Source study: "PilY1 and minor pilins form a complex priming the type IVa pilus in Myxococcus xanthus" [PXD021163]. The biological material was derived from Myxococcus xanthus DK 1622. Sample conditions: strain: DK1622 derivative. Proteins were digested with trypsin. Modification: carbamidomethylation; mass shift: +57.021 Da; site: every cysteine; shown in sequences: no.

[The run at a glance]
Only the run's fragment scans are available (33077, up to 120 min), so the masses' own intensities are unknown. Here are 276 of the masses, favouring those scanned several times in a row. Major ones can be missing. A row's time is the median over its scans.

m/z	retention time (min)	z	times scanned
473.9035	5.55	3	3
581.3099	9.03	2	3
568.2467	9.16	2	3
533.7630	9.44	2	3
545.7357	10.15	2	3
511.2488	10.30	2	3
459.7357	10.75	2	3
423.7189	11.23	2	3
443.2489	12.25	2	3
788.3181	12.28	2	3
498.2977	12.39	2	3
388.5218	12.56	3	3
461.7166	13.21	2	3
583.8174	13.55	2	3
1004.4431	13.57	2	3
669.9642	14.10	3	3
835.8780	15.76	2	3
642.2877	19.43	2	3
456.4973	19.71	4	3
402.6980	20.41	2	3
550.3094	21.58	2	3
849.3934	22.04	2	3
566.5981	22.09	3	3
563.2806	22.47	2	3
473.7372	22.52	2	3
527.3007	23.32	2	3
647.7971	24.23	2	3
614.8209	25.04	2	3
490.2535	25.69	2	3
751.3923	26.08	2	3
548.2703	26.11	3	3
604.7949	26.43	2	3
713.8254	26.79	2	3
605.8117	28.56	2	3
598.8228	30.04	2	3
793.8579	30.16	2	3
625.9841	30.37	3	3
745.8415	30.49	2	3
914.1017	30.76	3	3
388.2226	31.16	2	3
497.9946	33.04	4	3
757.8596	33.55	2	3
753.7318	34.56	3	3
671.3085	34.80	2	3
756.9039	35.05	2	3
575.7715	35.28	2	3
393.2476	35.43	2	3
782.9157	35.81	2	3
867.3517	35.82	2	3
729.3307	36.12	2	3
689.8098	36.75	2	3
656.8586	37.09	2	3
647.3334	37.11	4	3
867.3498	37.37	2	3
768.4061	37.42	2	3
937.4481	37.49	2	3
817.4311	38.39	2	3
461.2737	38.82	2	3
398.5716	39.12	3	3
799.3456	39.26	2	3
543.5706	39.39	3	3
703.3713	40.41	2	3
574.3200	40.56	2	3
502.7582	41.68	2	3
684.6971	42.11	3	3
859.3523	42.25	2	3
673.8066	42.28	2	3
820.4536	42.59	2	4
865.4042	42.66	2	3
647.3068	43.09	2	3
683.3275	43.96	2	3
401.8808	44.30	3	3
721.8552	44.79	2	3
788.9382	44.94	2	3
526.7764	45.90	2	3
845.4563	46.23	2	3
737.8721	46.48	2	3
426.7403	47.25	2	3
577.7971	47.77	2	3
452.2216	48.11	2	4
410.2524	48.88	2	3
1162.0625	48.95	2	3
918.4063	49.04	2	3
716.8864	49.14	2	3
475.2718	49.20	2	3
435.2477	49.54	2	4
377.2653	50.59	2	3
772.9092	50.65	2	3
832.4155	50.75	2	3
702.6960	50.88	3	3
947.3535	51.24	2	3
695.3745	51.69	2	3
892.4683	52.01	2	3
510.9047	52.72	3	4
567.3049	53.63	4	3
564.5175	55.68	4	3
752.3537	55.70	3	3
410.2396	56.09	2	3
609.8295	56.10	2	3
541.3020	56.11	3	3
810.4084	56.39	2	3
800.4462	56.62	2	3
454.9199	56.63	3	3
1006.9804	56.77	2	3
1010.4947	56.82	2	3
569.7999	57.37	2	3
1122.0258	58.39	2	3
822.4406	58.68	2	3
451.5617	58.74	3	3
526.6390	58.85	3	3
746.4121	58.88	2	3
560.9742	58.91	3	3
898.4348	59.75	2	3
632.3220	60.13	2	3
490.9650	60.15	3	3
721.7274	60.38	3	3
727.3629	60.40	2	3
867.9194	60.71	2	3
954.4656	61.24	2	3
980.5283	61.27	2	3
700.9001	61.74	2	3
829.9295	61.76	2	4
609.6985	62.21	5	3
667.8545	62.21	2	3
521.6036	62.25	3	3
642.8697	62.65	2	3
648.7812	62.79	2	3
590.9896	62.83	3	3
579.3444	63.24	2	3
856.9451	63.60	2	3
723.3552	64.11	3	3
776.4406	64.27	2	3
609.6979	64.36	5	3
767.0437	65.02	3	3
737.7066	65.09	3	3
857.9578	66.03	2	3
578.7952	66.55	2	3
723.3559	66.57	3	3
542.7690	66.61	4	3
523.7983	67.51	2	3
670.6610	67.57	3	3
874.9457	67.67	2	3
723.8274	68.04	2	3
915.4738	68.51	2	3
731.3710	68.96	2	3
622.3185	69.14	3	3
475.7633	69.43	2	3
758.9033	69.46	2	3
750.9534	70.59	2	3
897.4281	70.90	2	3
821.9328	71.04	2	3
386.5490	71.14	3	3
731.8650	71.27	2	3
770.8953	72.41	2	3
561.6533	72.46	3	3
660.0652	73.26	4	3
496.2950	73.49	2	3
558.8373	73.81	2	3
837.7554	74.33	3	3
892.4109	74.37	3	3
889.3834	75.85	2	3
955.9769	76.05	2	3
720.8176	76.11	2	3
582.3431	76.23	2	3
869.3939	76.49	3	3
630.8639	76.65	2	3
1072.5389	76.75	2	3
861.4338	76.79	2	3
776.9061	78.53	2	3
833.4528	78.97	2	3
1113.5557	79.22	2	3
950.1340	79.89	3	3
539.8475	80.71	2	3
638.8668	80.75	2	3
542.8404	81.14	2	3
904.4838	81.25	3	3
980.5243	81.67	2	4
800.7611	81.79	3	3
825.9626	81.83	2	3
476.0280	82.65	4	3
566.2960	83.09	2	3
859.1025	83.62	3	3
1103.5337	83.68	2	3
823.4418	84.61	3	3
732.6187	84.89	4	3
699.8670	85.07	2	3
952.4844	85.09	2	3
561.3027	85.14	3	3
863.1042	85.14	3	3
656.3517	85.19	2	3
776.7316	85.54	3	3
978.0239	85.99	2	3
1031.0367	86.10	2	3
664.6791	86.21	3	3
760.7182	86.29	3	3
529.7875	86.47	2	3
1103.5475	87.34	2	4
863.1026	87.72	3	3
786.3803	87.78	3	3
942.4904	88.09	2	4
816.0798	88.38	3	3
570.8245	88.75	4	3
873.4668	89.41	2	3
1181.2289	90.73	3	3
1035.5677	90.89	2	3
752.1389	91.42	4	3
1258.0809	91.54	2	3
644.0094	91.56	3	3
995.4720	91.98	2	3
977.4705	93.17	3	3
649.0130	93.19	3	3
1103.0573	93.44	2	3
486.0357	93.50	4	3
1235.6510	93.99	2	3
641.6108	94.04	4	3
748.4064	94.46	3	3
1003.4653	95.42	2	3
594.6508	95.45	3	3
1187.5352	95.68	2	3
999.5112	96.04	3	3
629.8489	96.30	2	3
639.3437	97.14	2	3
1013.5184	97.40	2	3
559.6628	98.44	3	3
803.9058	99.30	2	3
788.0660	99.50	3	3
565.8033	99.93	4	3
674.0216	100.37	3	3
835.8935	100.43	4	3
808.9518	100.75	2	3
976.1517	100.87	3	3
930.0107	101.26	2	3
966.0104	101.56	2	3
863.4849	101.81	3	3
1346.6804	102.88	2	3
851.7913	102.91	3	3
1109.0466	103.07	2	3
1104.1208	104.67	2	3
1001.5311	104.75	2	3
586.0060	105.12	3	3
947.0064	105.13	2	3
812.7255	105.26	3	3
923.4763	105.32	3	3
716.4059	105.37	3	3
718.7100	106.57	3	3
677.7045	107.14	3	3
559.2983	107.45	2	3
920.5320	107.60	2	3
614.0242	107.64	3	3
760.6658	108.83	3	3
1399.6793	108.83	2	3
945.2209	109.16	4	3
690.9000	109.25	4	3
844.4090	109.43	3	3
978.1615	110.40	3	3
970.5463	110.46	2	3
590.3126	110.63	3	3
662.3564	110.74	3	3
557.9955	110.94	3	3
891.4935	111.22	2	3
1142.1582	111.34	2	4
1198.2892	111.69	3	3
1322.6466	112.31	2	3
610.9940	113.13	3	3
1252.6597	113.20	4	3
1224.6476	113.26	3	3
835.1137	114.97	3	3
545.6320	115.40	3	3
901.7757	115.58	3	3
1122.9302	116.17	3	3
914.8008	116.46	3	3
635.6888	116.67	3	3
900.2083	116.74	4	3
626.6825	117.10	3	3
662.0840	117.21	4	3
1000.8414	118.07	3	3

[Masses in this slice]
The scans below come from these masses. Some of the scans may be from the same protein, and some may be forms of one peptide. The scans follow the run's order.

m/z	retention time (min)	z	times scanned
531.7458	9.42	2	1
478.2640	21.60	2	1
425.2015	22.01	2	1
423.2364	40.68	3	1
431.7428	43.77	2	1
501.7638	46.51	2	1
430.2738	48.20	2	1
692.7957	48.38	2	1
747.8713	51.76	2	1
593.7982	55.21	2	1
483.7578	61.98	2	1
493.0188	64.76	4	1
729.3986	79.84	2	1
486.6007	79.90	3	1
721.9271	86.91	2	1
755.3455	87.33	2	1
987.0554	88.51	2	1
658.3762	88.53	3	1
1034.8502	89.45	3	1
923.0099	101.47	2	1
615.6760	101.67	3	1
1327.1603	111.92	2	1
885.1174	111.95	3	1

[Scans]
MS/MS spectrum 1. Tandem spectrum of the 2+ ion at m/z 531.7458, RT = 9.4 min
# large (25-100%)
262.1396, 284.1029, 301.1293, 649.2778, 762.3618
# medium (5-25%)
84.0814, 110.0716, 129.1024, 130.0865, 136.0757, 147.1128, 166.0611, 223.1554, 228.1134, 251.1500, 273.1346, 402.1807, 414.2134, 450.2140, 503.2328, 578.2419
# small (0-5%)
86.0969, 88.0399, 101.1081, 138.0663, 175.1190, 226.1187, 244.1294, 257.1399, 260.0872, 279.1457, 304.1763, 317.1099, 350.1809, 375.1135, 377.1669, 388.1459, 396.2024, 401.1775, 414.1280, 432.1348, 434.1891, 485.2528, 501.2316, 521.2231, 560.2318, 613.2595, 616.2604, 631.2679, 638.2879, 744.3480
Ions assigned: y1 (147.1128); y2 (262.1396); y3 (377.1669); y4 (434.1891); y5 (521.2231); y6 (578.2419); y7 (649.2778); y8 (762.3618); y9++ (450.2140); b2 (301.1293); b3 (414.2134); b4 (485.2528); b8++ (401.1775); y1-H2O (129.1024); y1-NH3 (130.0865); y2-H2O (244.1294); y6-H2O (560.2318); y7-H2O (631.2679); y8-H2O (744.3480); b3-H2O (396.2024); a2 (273.1346); HI-CO internal (223.1554); HI internal (251.1500); SGD internal (260.0872); GSGD internal (317.1099); SGDD internal (375.1135); imm. K-NH3 (84.0814); imm. L/I (86.0969); imm. D (88.0399); imm. K (101.1081); imm. H (110.0716); imm. Y (136.0757)
Peptide: YHIAGSGDDK
P(correct): 99%

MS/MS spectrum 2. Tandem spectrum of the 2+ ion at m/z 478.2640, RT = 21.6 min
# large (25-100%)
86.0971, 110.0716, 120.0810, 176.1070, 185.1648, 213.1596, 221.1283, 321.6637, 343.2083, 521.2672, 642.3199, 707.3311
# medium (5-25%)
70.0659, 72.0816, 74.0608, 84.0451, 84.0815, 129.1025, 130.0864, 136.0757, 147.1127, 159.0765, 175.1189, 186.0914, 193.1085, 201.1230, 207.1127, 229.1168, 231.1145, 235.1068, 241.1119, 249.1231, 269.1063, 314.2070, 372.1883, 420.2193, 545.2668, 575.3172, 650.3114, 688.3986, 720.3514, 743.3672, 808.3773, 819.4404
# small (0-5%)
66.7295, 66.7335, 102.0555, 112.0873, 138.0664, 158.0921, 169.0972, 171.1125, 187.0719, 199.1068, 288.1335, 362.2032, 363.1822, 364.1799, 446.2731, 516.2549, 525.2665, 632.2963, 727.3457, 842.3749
Ions assigned: y1 (175.1189); y3 (343.2083); y5 (545.2668); y6 (642.3199); y6++ (321.6637); y7 (743.3672); y7++ (372.1883); b2 (213.1596); b3 (314.2070); y1-NH3 (158.0921); y7-H2O++ (363.1822); a2 (185.1648); imm. P (70.0659); imm. V (72.0816); imm. T (74.0608); imm. L/I (86.0971); imm. R-NH3 (112.0873)
Peptide: LVTPSDPAR
P(correct): 99%
Further peaks fit a co-eluting peptide: IDAMYAGSK, 2+, precursor 478.23. Ions: y1 (147.1127); b2 (229.1168); y4 (362.2032); y5 (525.2665); y7 (727.3457); y8 (842.3749)

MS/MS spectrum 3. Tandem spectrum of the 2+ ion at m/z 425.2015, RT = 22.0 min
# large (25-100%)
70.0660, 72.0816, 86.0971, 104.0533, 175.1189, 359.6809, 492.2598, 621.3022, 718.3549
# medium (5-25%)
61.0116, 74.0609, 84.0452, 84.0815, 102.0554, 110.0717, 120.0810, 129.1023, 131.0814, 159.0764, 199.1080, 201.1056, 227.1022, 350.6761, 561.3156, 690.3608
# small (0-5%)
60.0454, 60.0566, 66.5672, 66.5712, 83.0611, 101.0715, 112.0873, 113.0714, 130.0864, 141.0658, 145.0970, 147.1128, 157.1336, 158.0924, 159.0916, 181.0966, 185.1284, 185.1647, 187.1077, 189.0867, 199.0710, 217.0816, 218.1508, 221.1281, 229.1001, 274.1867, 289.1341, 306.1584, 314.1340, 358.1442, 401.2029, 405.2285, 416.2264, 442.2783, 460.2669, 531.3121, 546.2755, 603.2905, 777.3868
Ions assigned: y1 (175.1189); y2 (306.1584); y3 (405.2285); y4 (492.2598); y5 (621.3022); y6 (718.3549); y6++ (359.6809); b2 (229.1001); b3 (358.1442); y1-NH3 (158.0924); y2-NH3 (289.1341); y5-H2O (603.2905); y6-H2O++ (350.6761); a2 (201.1056); SV internal (187.1077); ES-CO internal (189.0867); ES-H2O internal (199.0710); PE-CO internal (199.1080); ES internal (217.0816); PE internal (227.1022); PES internal (314.1340); imm. S (60.0454); imm. P (70.0660); imm. V (72.0816); imm. E-H2O (84.0452); imm. E (102.0554); imm. M (104.0533); imm. R-NH3 (112.0873)
Peptide: MPESVMR
P(correct): 99%

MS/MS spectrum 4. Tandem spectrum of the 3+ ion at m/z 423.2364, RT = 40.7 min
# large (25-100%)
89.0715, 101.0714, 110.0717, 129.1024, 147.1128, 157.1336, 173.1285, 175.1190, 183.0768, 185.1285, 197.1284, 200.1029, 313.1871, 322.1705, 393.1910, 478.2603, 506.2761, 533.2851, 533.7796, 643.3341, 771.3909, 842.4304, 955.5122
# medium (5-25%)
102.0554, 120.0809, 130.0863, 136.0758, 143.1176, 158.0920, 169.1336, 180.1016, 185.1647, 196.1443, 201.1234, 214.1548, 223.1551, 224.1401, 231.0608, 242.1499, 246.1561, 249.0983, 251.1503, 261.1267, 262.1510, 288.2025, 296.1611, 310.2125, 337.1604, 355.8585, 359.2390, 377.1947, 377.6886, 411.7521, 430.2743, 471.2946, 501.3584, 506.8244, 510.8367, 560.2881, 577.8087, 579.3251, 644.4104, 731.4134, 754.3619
Ions assigned: y1 (175.1190); y2 (262.1510); y3 (393.1910); y4 (506.2761); y5 (643.3341); y5++ (322.1705); y6 (771.3909); y7 (842.4304); y8 (955.5122); y8++ (478.2603); y10++ (577.8087); b2 (185.1285); b3 (313.1871); y1-NH3 (158.0920); y6-NH3 (754.3619); y6-H2O++ (377.1947); y6-NH3++ (377.6886); y9-H2O++ (533.2851); y9-NH3++ (533.7796); b3-NH3 (296.1611); a2 (157.1336); AQ internal (200.1029); QL-CO internal (214.1548); HL-CO internal (223.1551); QL internal (242.1499); HL internal (251.1503); AQH internal (337.1604); imm. Q (101.0714); imm. H (110.0717)
Peptide: IAQLAQHLMSR
P(correct): 99%

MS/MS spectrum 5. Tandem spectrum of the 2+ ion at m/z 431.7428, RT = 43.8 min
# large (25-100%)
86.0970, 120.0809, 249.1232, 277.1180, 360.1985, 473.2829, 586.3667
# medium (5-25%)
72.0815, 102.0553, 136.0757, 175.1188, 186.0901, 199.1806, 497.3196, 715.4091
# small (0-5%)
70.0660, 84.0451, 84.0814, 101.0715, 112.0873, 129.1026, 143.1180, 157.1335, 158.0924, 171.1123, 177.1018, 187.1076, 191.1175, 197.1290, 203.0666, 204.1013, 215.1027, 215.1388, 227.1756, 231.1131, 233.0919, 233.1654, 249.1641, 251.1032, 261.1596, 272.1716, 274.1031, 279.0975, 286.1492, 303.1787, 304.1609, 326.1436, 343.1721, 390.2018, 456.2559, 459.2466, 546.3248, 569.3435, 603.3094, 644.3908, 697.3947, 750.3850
Ions assigned: y1 (175.1188); y2 (303.1787); y3 (360.1985); y4 (473.2829); y5 (586.3667); y6 (715.4091); b2 (277.1180); b3 (390.2018); y1-NH3 (158.0924); y2-NH3 (286.1492); y3-NH3 (343.1721); y4-NH3 (456.2559); y5-NH3 (569.3435); y6-H2O (697.3947); a2 (249.1232); IG-CO internal (143.1180); IG internal (171.1123); LI-CO internal (199.1806); LI internal (227.1756); imm. E-H2O (84.0451); imm. L/I (86.0970); imm. Q (101.0715); imm. E (102.0553); imm. R-NH3 (112.0873); imm. F (120.0809)
Peptide: FELIGQR
P(correct): 99%

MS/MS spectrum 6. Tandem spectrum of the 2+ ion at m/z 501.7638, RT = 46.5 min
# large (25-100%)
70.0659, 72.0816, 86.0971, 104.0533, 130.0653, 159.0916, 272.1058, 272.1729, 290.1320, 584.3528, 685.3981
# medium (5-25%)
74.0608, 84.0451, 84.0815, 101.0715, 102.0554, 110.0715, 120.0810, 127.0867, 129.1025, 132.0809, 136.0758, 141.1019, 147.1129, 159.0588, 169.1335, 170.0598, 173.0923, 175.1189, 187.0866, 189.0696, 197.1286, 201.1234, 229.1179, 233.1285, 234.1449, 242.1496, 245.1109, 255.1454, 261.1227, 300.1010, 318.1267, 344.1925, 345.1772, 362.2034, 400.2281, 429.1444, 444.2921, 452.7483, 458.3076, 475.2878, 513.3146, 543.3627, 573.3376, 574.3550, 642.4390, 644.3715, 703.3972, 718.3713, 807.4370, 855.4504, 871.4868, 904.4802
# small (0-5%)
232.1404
Ions assigned: y1 (175.1189); y2 (272.1729); y3 (400.2281); y4 (513.3146); y5 (584.3528); y6 (685.3981); y7 (871.4868); b2 (318.1267); y2-NH3 (255.1454); a2 (290.1320); TA internal (173.0923); LQ internal (242.1496); imm. P (70.0659); imm. T (74.0608); imm. Q-NH3 (84.0451); imm. L/I (86.0971); imm. Q (101.0715); imm. M (104.0533); imm. W (159.0916)
Peptide: MWTALQPR
P(correct): 99%

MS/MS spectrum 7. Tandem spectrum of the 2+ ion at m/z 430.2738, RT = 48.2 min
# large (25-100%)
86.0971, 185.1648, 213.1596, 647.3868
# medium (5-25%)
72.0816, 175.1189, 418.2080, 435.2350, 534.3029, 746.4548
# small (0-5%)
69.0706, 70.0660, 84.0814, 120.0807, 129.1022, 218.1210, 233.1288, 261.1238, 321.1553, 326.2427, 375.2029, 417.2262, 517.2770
Ions assigned: y1 (175.1189); y3 (435.2350); y4 (534.3029); y5 (647.3868); y6 (746.4548); b2 (213.1596); b3 (326.2427); y2-NH3 (321.1553); y3-H2O (417.2262); y3-NH3 (418.2080); y4-NH3 (517.2770); a2 (185.1648); PY-CO internal (233.1288); PY internal (261.1238); imm. P (70.0660); imm. V (72.0816); imm. L/I (86.0971)
Peptide: IVIVPYR
P(correct): 99%

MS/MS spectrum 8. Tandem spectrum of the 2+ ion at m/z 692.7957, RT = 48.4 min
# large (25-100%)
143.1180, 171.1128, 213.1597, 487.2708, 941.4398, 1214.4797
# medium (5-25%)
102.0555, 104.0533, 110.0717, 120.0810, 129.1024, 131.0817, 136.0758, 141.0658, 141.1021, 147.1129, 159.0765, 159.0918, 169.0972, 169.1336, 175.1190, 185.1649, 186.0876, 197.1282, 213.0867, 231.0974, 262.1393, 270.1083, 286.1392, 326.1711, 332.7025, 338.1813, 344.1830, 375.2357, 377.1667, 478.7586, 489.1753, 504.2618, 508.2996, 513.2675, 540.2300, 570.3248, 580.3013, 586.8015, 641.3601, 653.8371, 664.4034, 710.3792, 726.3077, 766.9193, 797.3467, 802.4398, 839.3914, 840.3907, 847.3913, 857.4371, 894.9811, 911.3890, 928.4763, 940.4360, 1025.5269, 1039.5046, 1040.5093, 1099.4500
Ions assigned: y1 (147.1129); y2 (262.1393); y3 (377.1667); y4 (540.2300); y5 (726.3077); y6 (797.3467); y7 (911.3890); y9 (1099.4500); y10 (1214.4797); b2 (171.1128); b3 (286.1392); y1-H2O (129.1024); a2 (143.1180); imm. M (104.0533); imm. Y (136.0758); imm. W (159.0918)
Peptide: AVDGMNAWYDDK
P(correct): 99%
Further peaks fit a co-eluting peptide: ETLVTGEYDSLR, 2+, precursor 691.84. Ions: y1 (175.1190); b2 (231.0974); b3 (344.1830); y3 (375.2357); y7 (839.3914); y8 (940.4360); y9 (1039.5046)

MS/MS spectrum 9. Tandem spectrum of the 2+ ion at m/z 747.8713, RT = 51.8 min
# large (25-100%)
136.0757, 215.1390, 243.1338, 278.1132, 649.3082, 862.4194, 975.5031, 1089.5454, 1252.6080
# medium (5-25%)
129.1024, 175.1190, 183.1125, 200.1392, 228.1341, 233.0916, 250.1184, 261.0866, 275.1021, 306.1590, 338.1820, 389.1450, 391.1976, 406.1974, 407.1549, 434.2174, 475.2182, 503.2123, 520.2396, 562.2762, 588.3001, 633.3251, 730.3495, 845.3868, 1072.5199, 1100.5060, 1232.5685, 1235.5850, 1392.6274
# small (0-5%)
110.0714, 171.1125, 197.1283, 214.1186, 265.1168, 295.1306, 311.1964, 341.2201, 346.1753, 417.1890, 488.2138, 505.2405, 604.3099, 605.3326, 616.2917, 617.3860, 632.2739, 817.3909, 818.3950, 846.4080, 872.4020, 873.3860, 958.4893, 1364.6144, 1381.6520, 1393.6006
Ions assigned: y1 (175.1190); y2 (306.1590); y3 (434.2174); y4 (562.2762); y5 (649.3082); y7 (862.4194); y8 (975.5031); y9 (1089.5454); y10 (1252.6080); y11 (1381.6520); b2 (243.1338); b3 (406.1974); b4 (520.2396); b5 (633.3251); y3-NH3 (417.1890); y7-NH3 (845.3868); y9-NH3 (1072.5199); y10-NH3 (1235.5850); y11-NH3 (1364.6144); b4-NH3 (503.2123); b5-NH3 (616.2917); a2 (215.1390); a5 (605.3326); NL-CO internal (200.1392); NV internal (214.1186); NL internal (228.1341); YN-CO internal (250.1184); YN internal (278.1132); EYN-H2O internal (389.1450); YNL internal (391.1976); EYN internal (407.1549); YNLN internal (505.2405); imm. Y (136.0757)
Peptide: LEYNLNVSQQMR
P(correct): 99%

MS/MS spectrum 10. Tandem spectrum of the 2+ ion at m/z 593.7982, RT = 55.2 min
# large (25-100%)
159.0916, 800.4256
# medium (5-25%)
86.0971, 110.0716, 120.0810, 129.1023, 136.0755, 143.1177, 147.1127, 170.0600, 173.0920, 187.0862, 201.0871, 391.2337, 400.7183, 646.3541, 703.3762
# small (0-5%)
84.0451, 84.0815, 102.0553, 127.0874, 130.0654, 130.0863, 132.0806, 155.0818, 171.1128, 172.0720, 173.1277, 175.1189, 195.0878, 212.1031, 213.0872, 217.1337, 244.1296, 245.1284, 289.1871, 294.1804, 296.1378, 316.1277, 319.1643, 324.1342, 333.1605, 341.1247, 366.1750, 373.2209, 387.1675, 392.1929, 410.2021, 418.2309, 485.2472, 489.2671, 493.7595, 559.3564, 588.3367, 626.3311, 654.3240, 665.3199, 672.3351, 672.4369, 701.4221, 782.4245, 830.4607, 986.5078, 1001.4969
Ions assigned: y1 (147.1127); y2 (294.1804); y3 (391.2337); y6 (646.3541); y7 (703.3762); y8 (800.4256); y8++ (400.7183); y9 (986.5078); y9++ (493.7595); b2 (201.0871); b3 (387.1675); y1-H2O (129.1023); y1-NH3 (130.0863); y3-H2O (373.2209); y8-H2O (782.4245); y9-NH3++ (485.2472); a2 (173.0920); PG-CO internal (127.0874); PG internal (155.0818); PGG internal (212.1031); PF-CO internal (217.1337); PF internal (245.1284); EW internal (316.1277); PGGPT internal (410.2021); imm. E-H2O (84.0451); imm. K-NH3 (84.0815); imm. E (102.0553); imm. F (120.0810); imm. W (159.0916)
Peptide: AEWPGGPTPFK
P(correct): 99%
Further peaks fit a co-eluting peptide: GNWELVAEAAK, 2+, precursor 594.31. Ions: b2 (172.0720); y3 (289.1871); y4 (418.2309); y5 (489.2671); y6 (588.3367); y7 (701.4221); y8 (830.4607)

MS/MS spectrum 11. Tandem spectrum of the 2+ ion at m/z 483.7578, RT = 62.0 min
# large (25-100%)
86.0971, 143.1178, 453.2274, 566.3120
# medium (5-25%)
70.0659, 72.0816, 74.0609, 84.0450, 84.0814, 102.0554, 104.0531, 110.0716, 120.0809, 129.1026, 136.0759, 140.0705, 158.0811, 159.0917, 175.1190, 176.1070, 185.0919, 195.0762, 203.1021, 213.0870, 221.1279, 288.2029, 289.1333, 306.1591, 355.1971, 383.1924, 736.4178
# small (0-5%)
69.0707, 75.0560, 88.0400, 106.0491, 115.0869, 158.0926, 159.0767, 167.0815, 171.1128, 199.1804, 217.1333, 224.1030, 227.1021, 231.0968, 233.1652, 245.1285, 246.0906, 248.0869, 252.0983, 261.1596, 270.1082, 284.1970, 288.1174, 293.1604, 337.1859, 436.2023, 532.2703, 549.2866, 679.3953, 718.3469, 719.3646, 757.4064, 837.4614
Ions assigned: y1 (175.1190); y2 (306.1591); y3 (453.2274); y4 (566.3120); y5 (679.3953); y6 (736.4178); y7 (837.4614); b2 (231.0968); b3 (288.1174); y1-NH3 (158.0926); y2-NH3 (289.1333); y3-NH3 (436.2023); y4-NH3 (549.2866); b2-H2O (213.0870); b3-H2O (270.1082); b4-H2O (383.1924); a1 (102.0554); a2 (203.1021); GI-CO internal (143.1178); TG internal (159.0767); GI internal (171.1128); LF-CO internal (233.1652); LF internal (261.1596); GIL internal (284.1970); imm. T (74.0609); imm. E-H2O (84.0450); imm. L/I (86.0971); imm. M (104.0531); imm. F (120.0809)
Peptide: ETGILFMR
P(correct): 99%

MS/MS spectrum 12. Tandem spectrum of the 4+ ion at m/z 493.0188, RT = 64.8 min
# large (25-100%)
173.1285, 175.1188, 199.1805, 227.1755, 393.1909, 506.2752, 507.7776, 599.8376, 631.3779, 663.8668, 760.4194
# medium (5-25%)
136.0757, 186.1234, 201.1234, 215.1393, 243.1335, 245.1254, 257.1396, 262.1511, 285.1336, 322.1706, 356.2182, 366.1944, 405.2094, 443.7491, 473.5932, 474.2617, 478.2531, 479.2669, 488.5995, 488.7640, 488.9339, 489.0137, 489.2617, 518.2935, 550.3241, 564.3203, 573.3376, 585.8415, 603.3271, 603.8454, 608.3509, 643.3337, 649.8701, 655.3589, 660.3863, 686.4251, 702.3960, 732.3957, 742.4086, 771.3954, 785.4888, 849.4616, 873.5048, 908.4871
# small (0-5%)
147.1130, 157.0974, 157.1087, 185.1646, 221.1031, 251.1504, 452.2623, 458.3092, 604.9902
Relative to scan 4, the neutral mass is about 701.36 Da heavier. Recurring here: that scan's y1, y2, y3, y4, y5, y5++ and y6.
Ions assigned: y1 (175.1188); y2 (262.1511); y3 (393.1909); y4 (506.2752); y5 (643.3337); y5++ (322.1706); y6 (771.3954); y15+++ (604.9902); b7++ (443.7491); b8++ (507.7776); b9++ (564.3203); b10++ (599.8376); b11++ (663.8668); b12++ (732.3957); b12+++ (488.5995); y1-H2O (157.1087); y2-NH3 (245.1254); b11-NH3++ (655.3589); prec-NH3++++ (488.7640); HL internal (251.1504); imm. Y (136.0757); b12+++ isotope (488.9339); prec-NH3++++ isotope (489.0137); prec-NH3++++ 2nd isotope (489.2617)
Peptide: RPYERIAQLAQHLMSR
P(correct): 99%
Further peaks fit a co-eluting peptide: LLELLTER, 2+, precursor 493.80. Ions: b2 (227.1755); b3 (356.2182); y3 (405.2094); y4 (518.2935); y5 (631.3779); y6 (760.4194); y7 (873.5048)

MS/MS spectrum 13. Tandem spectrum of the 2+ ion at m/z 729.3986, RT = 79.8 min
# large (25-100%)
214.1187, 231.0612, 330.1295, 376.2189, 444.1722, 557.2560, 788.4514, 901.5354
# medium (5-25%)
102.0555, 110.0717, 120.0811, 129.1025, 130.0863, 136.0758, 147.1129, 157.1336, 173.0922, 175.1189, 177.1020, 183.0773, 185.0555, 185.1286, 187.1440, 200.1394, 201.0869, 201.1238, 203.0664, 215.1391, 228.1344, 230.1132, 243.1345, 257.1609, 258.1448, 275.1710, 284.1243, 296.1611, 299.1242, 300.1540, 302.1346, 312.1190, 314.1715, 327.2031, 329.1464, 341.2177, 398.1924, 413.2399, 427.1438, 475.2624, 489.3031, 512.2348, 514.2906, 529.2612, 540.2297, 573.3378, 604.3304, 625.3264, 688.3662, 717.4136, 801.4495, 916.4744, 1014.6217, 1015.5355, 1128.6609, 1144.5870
Ions assigned: y1 (147.1129); y2 (275.1710); y3 (376.2189); y4 (489.3031); y5 (604.3304); y6 (717.4136); y7 (788.4514); y8 (901.5354); y9 (1014.6217); y10 (1128.6609); b2 (231.0612); b3 (330.1295); b4 (444.1722); b5 (557.2560); y1-H2O (129.1025); y1-NH3 (130.0863); y2-H2O (257.1609); y2-NH3 (258.1448); b3-H2O (312.1190); b4-NH3 (427.1438); b5-NH3 (540.2297); a2 (203.0664); a3 (302.1346); a5 (529.2612); IA-CO internal (157.1336); IA internal (185.1286); LT-CO internal (187.1440); NI-CO internal (200.1394); VN internal (214.1187); LT internal (215.1391); NI internal (228.1344); TQ internal (230.1132); ALD internal (300.1540); VNI internal (327.2031); DVN internal (329.1464); NII internal (341.2177); IALD internal (413.2399)
Peptide: DDVNIIALDLTQK
P(correct): 99%

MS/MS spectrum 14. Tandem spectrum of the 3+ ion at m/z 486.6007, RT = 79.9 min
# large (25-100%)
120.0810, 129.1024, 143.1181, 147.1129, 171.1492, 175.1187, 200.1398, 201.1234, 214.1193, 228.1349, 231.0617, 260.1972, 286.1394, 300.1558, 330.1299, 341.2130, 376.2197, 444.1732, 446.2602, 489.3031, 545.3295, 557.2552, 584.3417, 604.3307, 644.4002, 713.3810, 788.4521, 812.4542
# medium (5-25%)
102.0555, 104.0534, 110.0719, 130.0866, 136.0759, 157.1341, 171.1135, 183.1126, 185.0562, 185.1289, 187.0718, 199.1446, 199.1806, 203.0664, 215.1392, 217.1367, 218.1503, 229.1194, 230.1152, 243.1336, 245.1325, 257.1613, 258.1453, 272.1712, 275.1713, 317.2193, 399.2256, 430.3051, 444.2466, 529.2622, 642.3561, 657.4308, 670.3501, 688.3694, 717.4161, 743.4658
The same neutral mass as scan 13, in a different charge state and at about the same time. Recurring here: scan 13's b5, y1, y2, y3, y4, y5, y6 and y7.
Ions assigned: y1 (147.1129); y2 (275.1713); y3 (376.2197); y4 (489.3031); y5 (604.3307); y6 (717.4161); y7 (788.4521); b2 (231.0617); b3 (330.1299); b4 (444.1732); b5 (557.2552); y1-H2O (129.1024); y1-NH3 (130.0866); y2-H2O (257.1613); y2-NH3 (258.1453); a2 (203.0664); a5 (529.2622); ALD internal (300.1558)
Peptide: DDVNIIALDLTQK
P(correct): 99%
Further peaks fit a co-eluting peptide: GIDKAVEVVVGELK, 3+, precursor 485.95. Ions: b2 (171.1135); y2 (260.1972); b3 (286.1394); y4 (446.2602); y5 (545.3295); b6 (584.3417); y6 (644.4002); b7 (713.3810); y7 (743.4658); b8 (812.4542)

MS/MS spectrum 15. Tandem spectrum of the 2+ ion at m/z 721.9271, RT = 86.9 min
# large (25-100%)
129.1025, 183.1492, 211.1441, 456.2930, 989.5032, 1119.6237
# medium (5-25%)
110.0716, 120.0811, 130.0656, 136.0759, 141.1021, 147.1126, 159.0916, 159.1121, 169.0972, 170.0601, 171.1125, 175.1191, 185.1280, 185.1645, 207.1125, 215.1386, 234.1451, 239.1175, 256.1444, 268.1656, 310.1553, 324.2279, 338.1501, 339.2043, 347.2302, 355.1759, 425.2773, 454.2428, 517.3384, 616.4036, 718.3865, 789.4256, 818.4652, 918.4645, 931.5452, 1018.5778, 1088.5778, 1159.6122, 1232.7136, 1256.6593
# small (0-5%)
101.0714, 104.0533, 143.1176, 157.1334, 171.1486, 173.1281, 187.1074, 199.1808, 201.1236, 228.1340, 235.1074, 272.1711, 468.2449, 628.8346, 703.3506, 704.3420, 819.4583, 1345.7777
Ions assigned: y1 (147.1126); y2 (234.1451); y3 (347.2302); y5 (517.3384); y6 (616.4036); y8 (818.4652); y9 (931.5452); y10 (1018.5778); y11 (1119.6237); y12 (1232.7136); y13 (1345.7777); b2 (211.1441); b3 (324.2279); b4 (425.2773); y1-H2O (129.1025); a2 (183.1492); GL-CO internal (143.1176); GL internal (171.1125); SL-CO internal (173.1281); SL internal (201.1236); IT internal (215.1386)
Peptide: PLITSLSDVGLLSK
P(correct): 65%
Next best: PLLTSLSDVGLLSK, probability 35%
I/L variants: identical fragment masses.

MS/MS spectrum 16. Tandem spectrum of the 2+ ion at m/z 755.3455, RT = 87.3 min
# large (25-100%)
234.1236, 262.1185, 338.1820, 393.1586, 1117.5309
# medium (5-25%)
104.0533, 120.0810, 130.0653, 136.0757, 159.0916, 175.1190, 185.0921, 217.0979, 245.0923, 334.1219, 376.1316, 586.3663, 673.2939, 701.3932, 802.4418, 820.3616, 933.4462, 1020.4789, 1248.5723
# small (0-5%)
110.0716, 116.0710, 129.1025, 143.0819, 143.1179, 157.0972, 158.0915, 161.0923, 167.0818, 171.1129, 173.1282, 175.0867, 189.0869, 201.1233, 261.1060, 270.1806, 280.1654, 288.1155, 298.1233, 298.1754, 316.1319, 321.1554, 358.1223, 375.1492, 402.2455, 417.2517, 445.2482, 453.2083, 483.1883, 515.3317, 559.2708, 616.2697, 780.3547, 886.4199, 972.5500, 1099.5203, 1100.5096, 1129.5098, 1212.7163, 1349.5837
Ions assigned: y1 (175.1190); y2 (338.1820); y3 (453.2083); y4 (616.2697); y5 (673.2939); y6 (820.3616); y7 (933.4462); y8 (1020.4789); y9 (1117.5309); y9++ (559.2708); y10 (1248.5723); b2 (262.1185); b3 (393.1586); y1-NH3 (158.0915); y2-NH3 (321.1554); y9-H2O (1099.5203); y9-NH3 (1100.5096); b2-NH3 (245.0923); b3-H2O (375.1492); b3-NH3 (376.1316); a2 (234.1236); PS-CO internal (157.0972); PS-H2O internal (167.0818); SI-CO internal (173.1282); PS internal (185.0921); SI internal (201.1233); PSI-H2O internal (280.1654); MPS-H2O internal (298.1233); PSI internal (298.1754); MPS internal (316.1319); FGYD internal (483.1883); imm. M (104.0533); imm. F (120.0810); imm. Y (136.0757)
Peptide: NFMPSIFGYDYR
P(correct): 99%
Further peaks fit a co-eluting peptide: STWNFHLGGEYGITDALQVR, 3+, precursor 755.38. Ions: b2 (189.0869); y3 (402.2455); y4 (515.3317); y5 (586.3663); y6 (701.3932); y7 (802.4418); b7 (886.4199); y9 (972.5500); b10 (1129.5098); b12 (1349.5837)

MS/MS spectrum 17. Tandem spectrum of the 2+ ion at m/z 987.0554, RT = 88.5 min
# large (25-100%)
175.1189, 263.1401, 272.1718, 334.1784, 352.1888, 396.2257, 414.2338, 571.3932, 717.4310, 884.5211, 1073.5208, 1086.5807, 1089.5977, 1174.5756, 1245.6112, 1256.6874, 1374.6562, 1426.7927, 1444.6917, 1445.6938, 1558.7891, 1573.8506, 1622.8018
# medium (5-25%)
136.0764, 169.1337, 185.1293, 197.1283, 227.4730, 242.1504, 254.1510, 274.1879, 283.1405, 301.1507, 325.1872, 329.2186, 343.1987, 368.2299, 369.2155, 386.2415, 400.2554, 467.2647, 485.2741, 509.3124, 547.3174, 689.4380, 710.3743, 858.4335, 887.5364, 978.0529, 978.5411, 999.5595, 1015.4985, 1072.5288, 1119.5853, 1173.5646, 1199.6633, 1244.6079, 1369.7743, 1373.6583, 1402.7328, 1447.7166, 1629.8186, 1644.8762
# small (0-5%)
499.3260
Ions assigned: y1 (175.1189); y2 (274.1879); y5 (571.3932); y8 (884.5211); y10 (1086.5807); y11 (1199.6633); y12 (1256.6874); y13 (1369.7743); y14 (1426.7927); y15 (1573.8506); b3 (329.2186); b4 (400.2554); b7 (717.4310); b9 (887.5364); b11 (1089.5977); b14 (1402.7328); a7 (689.4380); prec-H2O++ (978.0529); prec-NH3++ (978.5411); LA internal (185.1293)
Peptide: KSLAFGLGLSDPTDLAIVR
P(correct): 99%

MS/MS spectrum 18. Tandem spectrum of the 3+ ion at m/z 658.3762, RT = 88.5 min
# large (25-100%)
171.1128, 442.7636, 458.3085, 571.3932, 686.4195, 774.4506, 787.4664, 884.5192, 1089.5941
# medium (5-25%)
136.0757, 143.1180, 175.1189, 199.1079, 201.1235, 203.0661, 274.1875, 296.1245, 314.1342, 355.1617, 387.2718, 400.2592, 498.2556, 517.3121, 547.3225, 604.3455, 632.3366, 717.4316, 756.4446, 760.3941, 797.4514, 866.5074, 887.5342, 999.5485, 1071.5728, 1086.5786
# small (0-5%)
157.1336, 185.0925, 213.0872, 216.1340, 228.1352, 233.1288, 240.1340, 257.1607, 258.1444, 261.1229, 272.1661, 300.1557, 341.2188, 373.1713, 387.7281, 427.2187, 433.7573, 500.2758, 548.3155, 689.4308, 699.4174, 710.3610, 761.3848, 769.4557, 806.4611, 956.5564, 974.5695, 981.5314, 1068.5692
The same neutral mass as scan 17, at another charge and at about the same time. The peaks in common include scan 17's b7, b9, b11, y1, y2, y5, y8 and y10.
Ions assigned: y1 (175.1189); y2 (274.1875); y3 (387.2718); y4 (458.3085); y5 (571.3932); y6 (686.4195); y7 (787.4664); y8 (884.5192); y8++ (442.7636); y9 (999.5485); y9++ (500.2758); y10 (1086.5786); b2 (216.1340); b4 (400.2592); b5 (547.3225); b6 (604.3455); b7 (717.4316); b8 (774.4506); b8++ (387.7281); b9 (887.5342); b10 (974.5695); b11 (1089.5941); y2-NH3 (257.1607); y7-H2O (769.4557); y8-H2O (866.5074); y8-H2O++ (433.7573); y9-H2O (981.5314); y10-H2O (1068.5692); b2-NH3 (199.1079); b7-H2O (699.4174); b8-H2O (756.4446); b10-H2O (956.5564); a7 (689.4308); GL-CO internal (143.1180); GL internal (171.1128); DP-CO internal (185.0925); SL internal (201.1235); SD internal (203.0661); DP internal (213.0872); GLG internal (228.1352); GLS-H2O internal (240.1340); GLS internal (258.1444); DPT-H2O internal (296.1245); DLA internal (300.1557); DPT internal (314.1342); GLGL internal (341.2188); GLSD internal (373.1713); PTDL internal (427.2187); PTDLA internal (498.2556)
Peptide: KSLAFGLGLSDPTDLAIVR
P(correct): 99%

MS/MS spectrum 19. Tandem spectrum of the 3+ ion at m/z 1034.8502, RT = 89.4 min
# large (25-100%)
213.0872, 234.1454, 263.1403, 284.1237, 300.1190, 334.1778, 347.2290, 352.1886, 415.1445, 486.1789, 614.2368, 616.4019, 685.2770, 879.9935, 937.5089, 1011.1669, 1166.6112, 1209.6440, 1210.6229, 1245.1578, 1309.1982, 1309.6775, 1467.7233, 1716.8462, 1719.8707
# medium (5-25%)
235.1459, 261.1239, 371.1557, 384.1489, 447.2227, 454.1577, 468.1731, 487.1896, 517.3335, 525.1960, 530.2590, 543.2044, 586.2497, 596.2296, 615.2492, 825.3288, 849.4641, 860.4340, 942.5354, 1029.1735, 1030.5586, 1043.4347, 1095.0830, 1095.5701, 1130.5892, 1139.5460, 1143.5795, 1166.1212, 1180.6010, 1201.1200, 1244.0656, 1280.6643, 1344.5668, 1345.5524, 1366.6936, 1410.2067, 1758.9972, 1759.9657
Ions assigned: y2 (234.1454); y3 (347.2290); y5 (517.3335); y6 (616.4019); y16 (1758.9972); y16++ (879.9935); y17++ (937.5089); y19++ (1030.5586); y20++ (1095.0830); y21++ (1130.5892); y22++ (1166.1212); y23++ (1209.6440); y24++ (1245.1578); y25++ (1280.6643); y26++ (1309.1982); y27++ (1366.6936); y28++ (1410.2067); y29++ (1467.7233); y30+++ (1011.1669); b3 (284.1237); b4 (371.1557); b5 (486.1789); b6 (543.2044); b7 (614.2368); b8 (685.2770); b12 (1043.4347); b15 (1344.5668); b25++ (1244.0656); y23-NH3++ (1201.1200); b5-H2O (468.1731); b6-H2O (525.1960); b7-H2O (596.2296); b10-H2O (825.3288); a7 (586.2497); prec-NH3+++ (1029.1735); PD internal (213.0872); PDS internal (300.1190); PDSD internal (415.1445); y2 isotope (235.1459)
Peptide: APDSDGAASAAESVDCRPLITSLSDVGLLSK
P(correct): 98%

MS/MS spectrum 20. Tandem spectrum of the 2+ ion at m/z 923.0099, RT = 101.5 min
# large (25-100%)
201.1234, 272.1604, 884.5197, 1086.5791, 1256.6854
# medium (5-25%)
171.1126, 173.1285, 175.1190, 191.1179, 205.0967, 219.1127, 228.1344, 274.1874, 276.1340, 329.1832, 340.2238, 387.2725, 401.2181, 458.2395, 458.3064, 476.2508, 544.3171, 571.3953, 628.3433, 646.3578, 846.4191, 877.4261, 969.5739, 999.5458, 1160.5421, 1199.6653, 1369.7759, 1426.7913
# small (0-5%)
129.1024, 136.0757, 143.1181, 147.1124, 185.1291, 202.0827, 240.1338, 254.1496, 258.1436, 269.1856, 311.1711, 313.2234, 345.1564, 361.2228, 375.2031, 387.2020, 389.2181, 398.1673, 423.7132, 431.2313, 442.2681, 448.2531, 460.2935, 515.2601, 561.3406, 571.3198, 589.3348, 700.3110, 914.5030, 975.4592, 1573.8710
Relative to scan 17, the neutral mass is about 128.09 Da lighter. Shared peaks include that scan's y5, y8, y10, y11, y12, y13, y14 and y15. Moved by the same mass: that scan's b3 to 201.1234 (b2 here), b4 to 272.1604 (b3 here), b7 to 589.3348 (b6 here).
Ions assigned: y1 (175.1190); y2 (274.1874); y3 (387.2725); y4 (458.3064); y5 (571.3953); y8 (884.5197); y9 (999.5458); y10 (1086.5791); y11 (1199.6653); y12 (1256.6854); y13 (1369.7759); y14 (1426.7913); y15 (1573.8710); b2 (201.1234); b3 (272.1604); b5 (476.2508); b6 (589.3348); b7 (646.3578); b3-H2O (254.1496); b4-H2O (401.2181); b5-H2O (458.2395); b6-H2O (571.3198); b7-H2O (628.3433); a2 (173.1285); a5 (448.2531); a6 (561.3406); prec-NH3++ (914.5030); GL-CO internal (143.1181); GL internal (171.1126); LA internal (185.1291); AF-CO internal (191.1179); FG internal (205.0967); AF internal (219.1127); GLG internal (228.1344); GLS-H2O internal (240.1338); GLS internal (258.1436); AFG internal (276.1340); FGLG internal (375.2031); LAFG internal (389.2181)
Peptide: SLAFGLGLSDPTDLAIVR
P(correct): 99%

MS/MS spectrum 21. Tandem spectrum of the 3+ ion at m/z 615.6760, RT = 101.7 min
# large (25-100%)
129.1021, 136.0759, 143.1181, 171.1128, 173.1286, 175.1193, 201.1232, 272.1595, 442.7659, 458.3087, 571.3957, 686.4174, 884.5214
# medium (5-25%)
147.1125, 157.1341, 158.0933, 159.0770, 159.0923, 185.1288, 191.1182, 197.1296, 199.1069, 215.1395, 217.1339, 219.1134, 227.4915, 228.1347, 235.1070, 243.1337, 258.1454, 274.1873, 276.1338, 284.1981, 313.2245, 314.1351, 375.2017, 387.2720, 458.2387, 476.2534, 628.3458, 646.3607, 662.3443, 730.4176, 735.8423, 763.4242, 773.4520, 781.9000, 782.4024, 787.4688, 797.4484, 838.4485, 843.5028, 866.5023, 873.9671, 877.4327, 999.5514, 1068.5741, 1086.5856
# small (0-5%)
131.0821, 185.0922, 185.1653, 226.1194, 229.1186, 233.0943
The same neutral mass as scan 20, in a different charge state and at about the same time. Shared peaks include scan 20's y1, y2, y3, y4, y5, y8, y9 and y10.
Ions assigned: y1 (175.1193); y2 (274.1873); y3 (387.2720); y4 (458.3087); y5 (571.3957); y6 (686.4174); y7 (787.4688); y8 (884.5214); y8++ (442.7659); y9 (999.5514); y10 (1086.5856); b2 (201.1232); b3 (272.1595); b5 (476.2534); b7 (646.3607); y1-NH3 (158.0933); y8-H2O (866.5023); y10-H2O (1068.5741); b5-H2O (458.2387); b7-H2O (628.3458); a2 (173.1286); GL-CO internal (143.1181); LA-CO internal (157.1341); GL internal (171.1128); LA internal (185.1288); AF-CO internal (191.1182); PT internal (199.1069); AF internal (219.1134); GLG internal (228.1347); DL internal (229.1186); GLS internal (258.1454); AFG internal (276.1338); LGL internal (284.1981); DPT internal (314.1351); FGLG internal (375.2017)
Peptide: SLAFGLGLSDPTDLAIVR
P(correct): 99%

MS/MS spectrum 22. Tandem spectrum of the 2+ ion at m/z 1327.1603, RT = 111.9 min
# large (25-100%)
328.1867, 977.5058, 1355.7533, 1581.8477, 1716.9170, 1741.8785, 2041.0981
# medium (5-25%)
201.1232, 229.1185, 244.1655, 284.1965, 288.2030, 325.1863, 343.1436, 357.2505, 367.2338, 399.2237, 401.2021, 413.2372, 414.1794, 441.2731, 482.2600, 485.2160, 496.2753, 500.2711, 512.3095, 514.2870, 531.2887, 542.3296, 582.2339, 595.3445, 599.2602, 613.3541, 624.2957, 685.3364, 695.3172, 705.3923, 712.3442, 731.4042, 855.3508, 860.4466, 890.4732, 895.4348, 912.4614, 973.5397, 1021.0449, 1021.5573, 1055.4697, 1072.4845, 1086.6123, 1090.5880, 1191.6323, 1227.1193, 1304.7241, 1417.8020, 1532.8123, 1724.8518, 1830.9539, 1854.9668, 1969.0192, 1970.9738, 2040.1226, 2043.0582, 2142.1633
Ions assigned: y2 (288.2030); y4 (531.2887); y6 (731.4042); y7 (860.4466); y8 (973.5397); y9 (1086.6123); y12 (1355.7533); y14 (1581.8477); y15 (1741.8785); y16 (1854.9668); y17 (1969.0192); y22++ (1227.1193); b2 (201.1232); b7 (685.3364); b9 (912.4614); b10 (1072.4845); y15-NH3 (1724.8518); b9-NH3 (895.4348); b10-NH3 (1055.4697); PMN internal (343.1436); PMNA internal (414.1794); NLCP internal (485.2160); PMNAAN internal (599.2602)
Peptide: VTPMNAANLCPEPTALIESLNELR
P(correct): 90%
Further peaks fit a co-eluting peptide: VEVLATPINPSDILTLSGQYGQLPK, 2+, precursor 1327.23. Ions: b2 (229.1185); y2 (244.1655); b3 (328.1867); y3 (357.2505); b4 (441.2731); b5 (512.3095); y5 (542.3296); b6 (613.3541); y6 (705.3923); y8 (890.4732); y9 (977.5058); y10 (1090.5880); y11 (1191.6323); y12 (1304.7241); y13 (1417.8020); y16 (1716.9170); y17 (1830.9539); y19 (2041.0981)

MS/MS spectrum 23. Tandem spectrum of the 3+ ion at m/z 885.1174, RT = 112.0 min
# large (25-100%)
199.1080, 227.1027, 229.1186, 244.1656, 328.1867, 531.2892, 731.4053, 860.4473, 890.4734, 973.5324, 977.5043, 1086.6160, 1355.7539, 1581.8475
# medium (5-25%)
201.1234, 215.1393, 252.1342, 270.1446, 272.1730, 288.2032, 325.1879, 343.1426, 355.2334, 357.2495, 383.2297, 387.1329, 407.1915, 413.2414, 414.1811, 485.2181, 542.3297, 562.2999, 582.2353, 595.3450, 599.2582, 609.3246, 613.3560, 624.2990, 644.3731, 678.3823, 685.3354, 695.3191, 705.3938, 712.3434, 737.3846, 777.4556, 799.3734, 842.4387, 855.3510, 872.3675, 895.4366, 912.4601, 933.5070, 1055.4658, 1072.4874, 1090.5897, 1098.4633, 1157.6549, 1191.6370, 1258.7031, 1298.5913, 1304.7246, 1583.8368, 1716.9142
Same neutral mass as scan 22, in a different charge state and at about the same time. Shared peaks include that scan's y2, y4, y6, y7, y8, y9, y12 and y14.
Ions assigned: y2 (288.2032); y4 (531.2892); y5 (644.3731); y6 (731.4053); y7 (860.4473); y8 (973.5324); y9 (1086.6160); y10 (1157.6549); y11 (1258.7031); y12 (1355.7539); y12++ (678.3823); y14 (1581.8475); b2 (201.1234); b7 (685.3354); b8 (799.3734); b9 (912.4601); b10 (1072.4874); b12 (1298.5913); y7-H2O (842.4387); b9-NH3 (895.4366); b10-NH3 (1055.4658); TP internal (199.1080); PE internal (227.1027); PTA-H2O internal (252.1342); PTA internal (270.1446); PMN internal (343.1426); PTAL internal (383.2297); CPE internal (387.1329); PMNA internal (414.1811); NLCP internal (485.2181); PMNAAN internal (599.2582); PEPTAL internal (609.3246)
Peptide: VTPMNAANLCPEPTALIESLNELR
P(correct): 99%
Further peaks fit a co-eluting peptide: VEVLATPINPSDILTLSGQYGQLPK, 3+, precursor 885.16. Ions: b2 (229.1186); y2 (244.1656); b3 (328.1867); y3 (357.2495); y5 (542.3297); b6 (613.3560); y6 (705.3938); y8 (890.4734); y9 (977.5043); y10 (1090.5897); y11 (1191.6370); y12 (1304.7246); y16 (1716.9142)

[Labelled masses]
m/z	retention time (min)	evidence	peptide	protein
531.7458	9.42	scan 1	YHIAGSGDDK	Aminotransferase, class V (Q1D215)
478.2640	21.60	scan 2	LVTPSDPAR	Aminotransferase, class V (Q1D215)
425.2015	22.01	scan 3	MPESVMR	Aminotransferase, class V (Q1D215)
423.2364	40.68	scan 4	IAQLAQHLMSR	Aminotransferase, class V (Q1D215)
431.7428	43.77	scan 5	FELIGQR	Aminotransferase, class V (Q1D215)
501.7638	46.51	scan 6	MWTALQPR	Aminotransferase, class V (Q1D215)
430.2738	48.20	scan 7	IVIVPYR	Aminotransferase, class V (Q1D215)
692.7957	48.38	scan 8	AVDGMNAWYDDK	Aminotransferase, class V (Q1D215)
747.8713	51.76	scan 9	LEYNLNVSQQMR	Aminotransferase, class V (Q1D215)
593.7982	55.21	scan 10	AEWPGGPTPFK	Aminotransferase, class V (Q1D215)
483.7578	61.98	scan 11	ETGILFMR	Aminotransferase, class V (Q1D215)
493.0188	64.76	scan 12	RPYERIAQLAQHLMSR	Aminotransferase, class V (Q1D215)
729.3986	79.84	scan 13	DDVNIIALDLTQK	Aminotransferase, class V (Q1D215)
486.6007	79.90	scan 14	DDVNIIALDLTQK	Aminotransferase, class V (Q1D215)
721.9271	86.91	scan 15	PLITSLSDVGLLSK (I or L uncertain)	Aminotransferase, class V (Q1D215)
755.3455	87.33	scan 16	NFMPSIFGYDYR	Aminotransferase, class V (Q1D215)
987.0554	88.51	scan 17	KSLAFGLGLSDPTDLAIVR	Aminotransferase, class V (Q1D215)
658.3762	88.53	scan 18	KSLAFGLGLSDPTDLAIVR	Aminotransferase, class V (Q1D215)
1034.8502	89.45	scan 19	APDSDGAASAAESVDCRPLITSLSDVGLLSK	Aminotransferase, class V (Q1D215)
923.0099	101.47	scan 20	SLAFGLGLSDPTDLAIVR	Aminotransferase, class V (Q1D215)
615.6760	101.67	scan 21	SLAFGLGLSDPTDLAIVR	Aminotransferase, class V (Q1D215)
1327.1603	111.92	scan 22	VTPMNAANLCPEPTALIESLNELR	Aminotransferase, class V (Q1D215)
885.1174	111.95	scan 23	VTPMNAANLCPEPTALIESLNELR	Aminotransferase, class V (Q1D215)

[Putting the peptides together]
- Scans 1, 2, 3, 4, 5, 6, 7, 8, 9, 10, 11, 12, 13, 14, 15, 16, 17, 18, 19, 20, 21, 22 and 23: 19 peptides of Aminotransferase, class V (MXAN_5155, Q1D215). These scans cover residues 4-34, 81-116, 131-149, 191-201, 244-250, 301-308, 314-332, 341-384, 394-402, 430-439 and 457-468 of its 470 residues.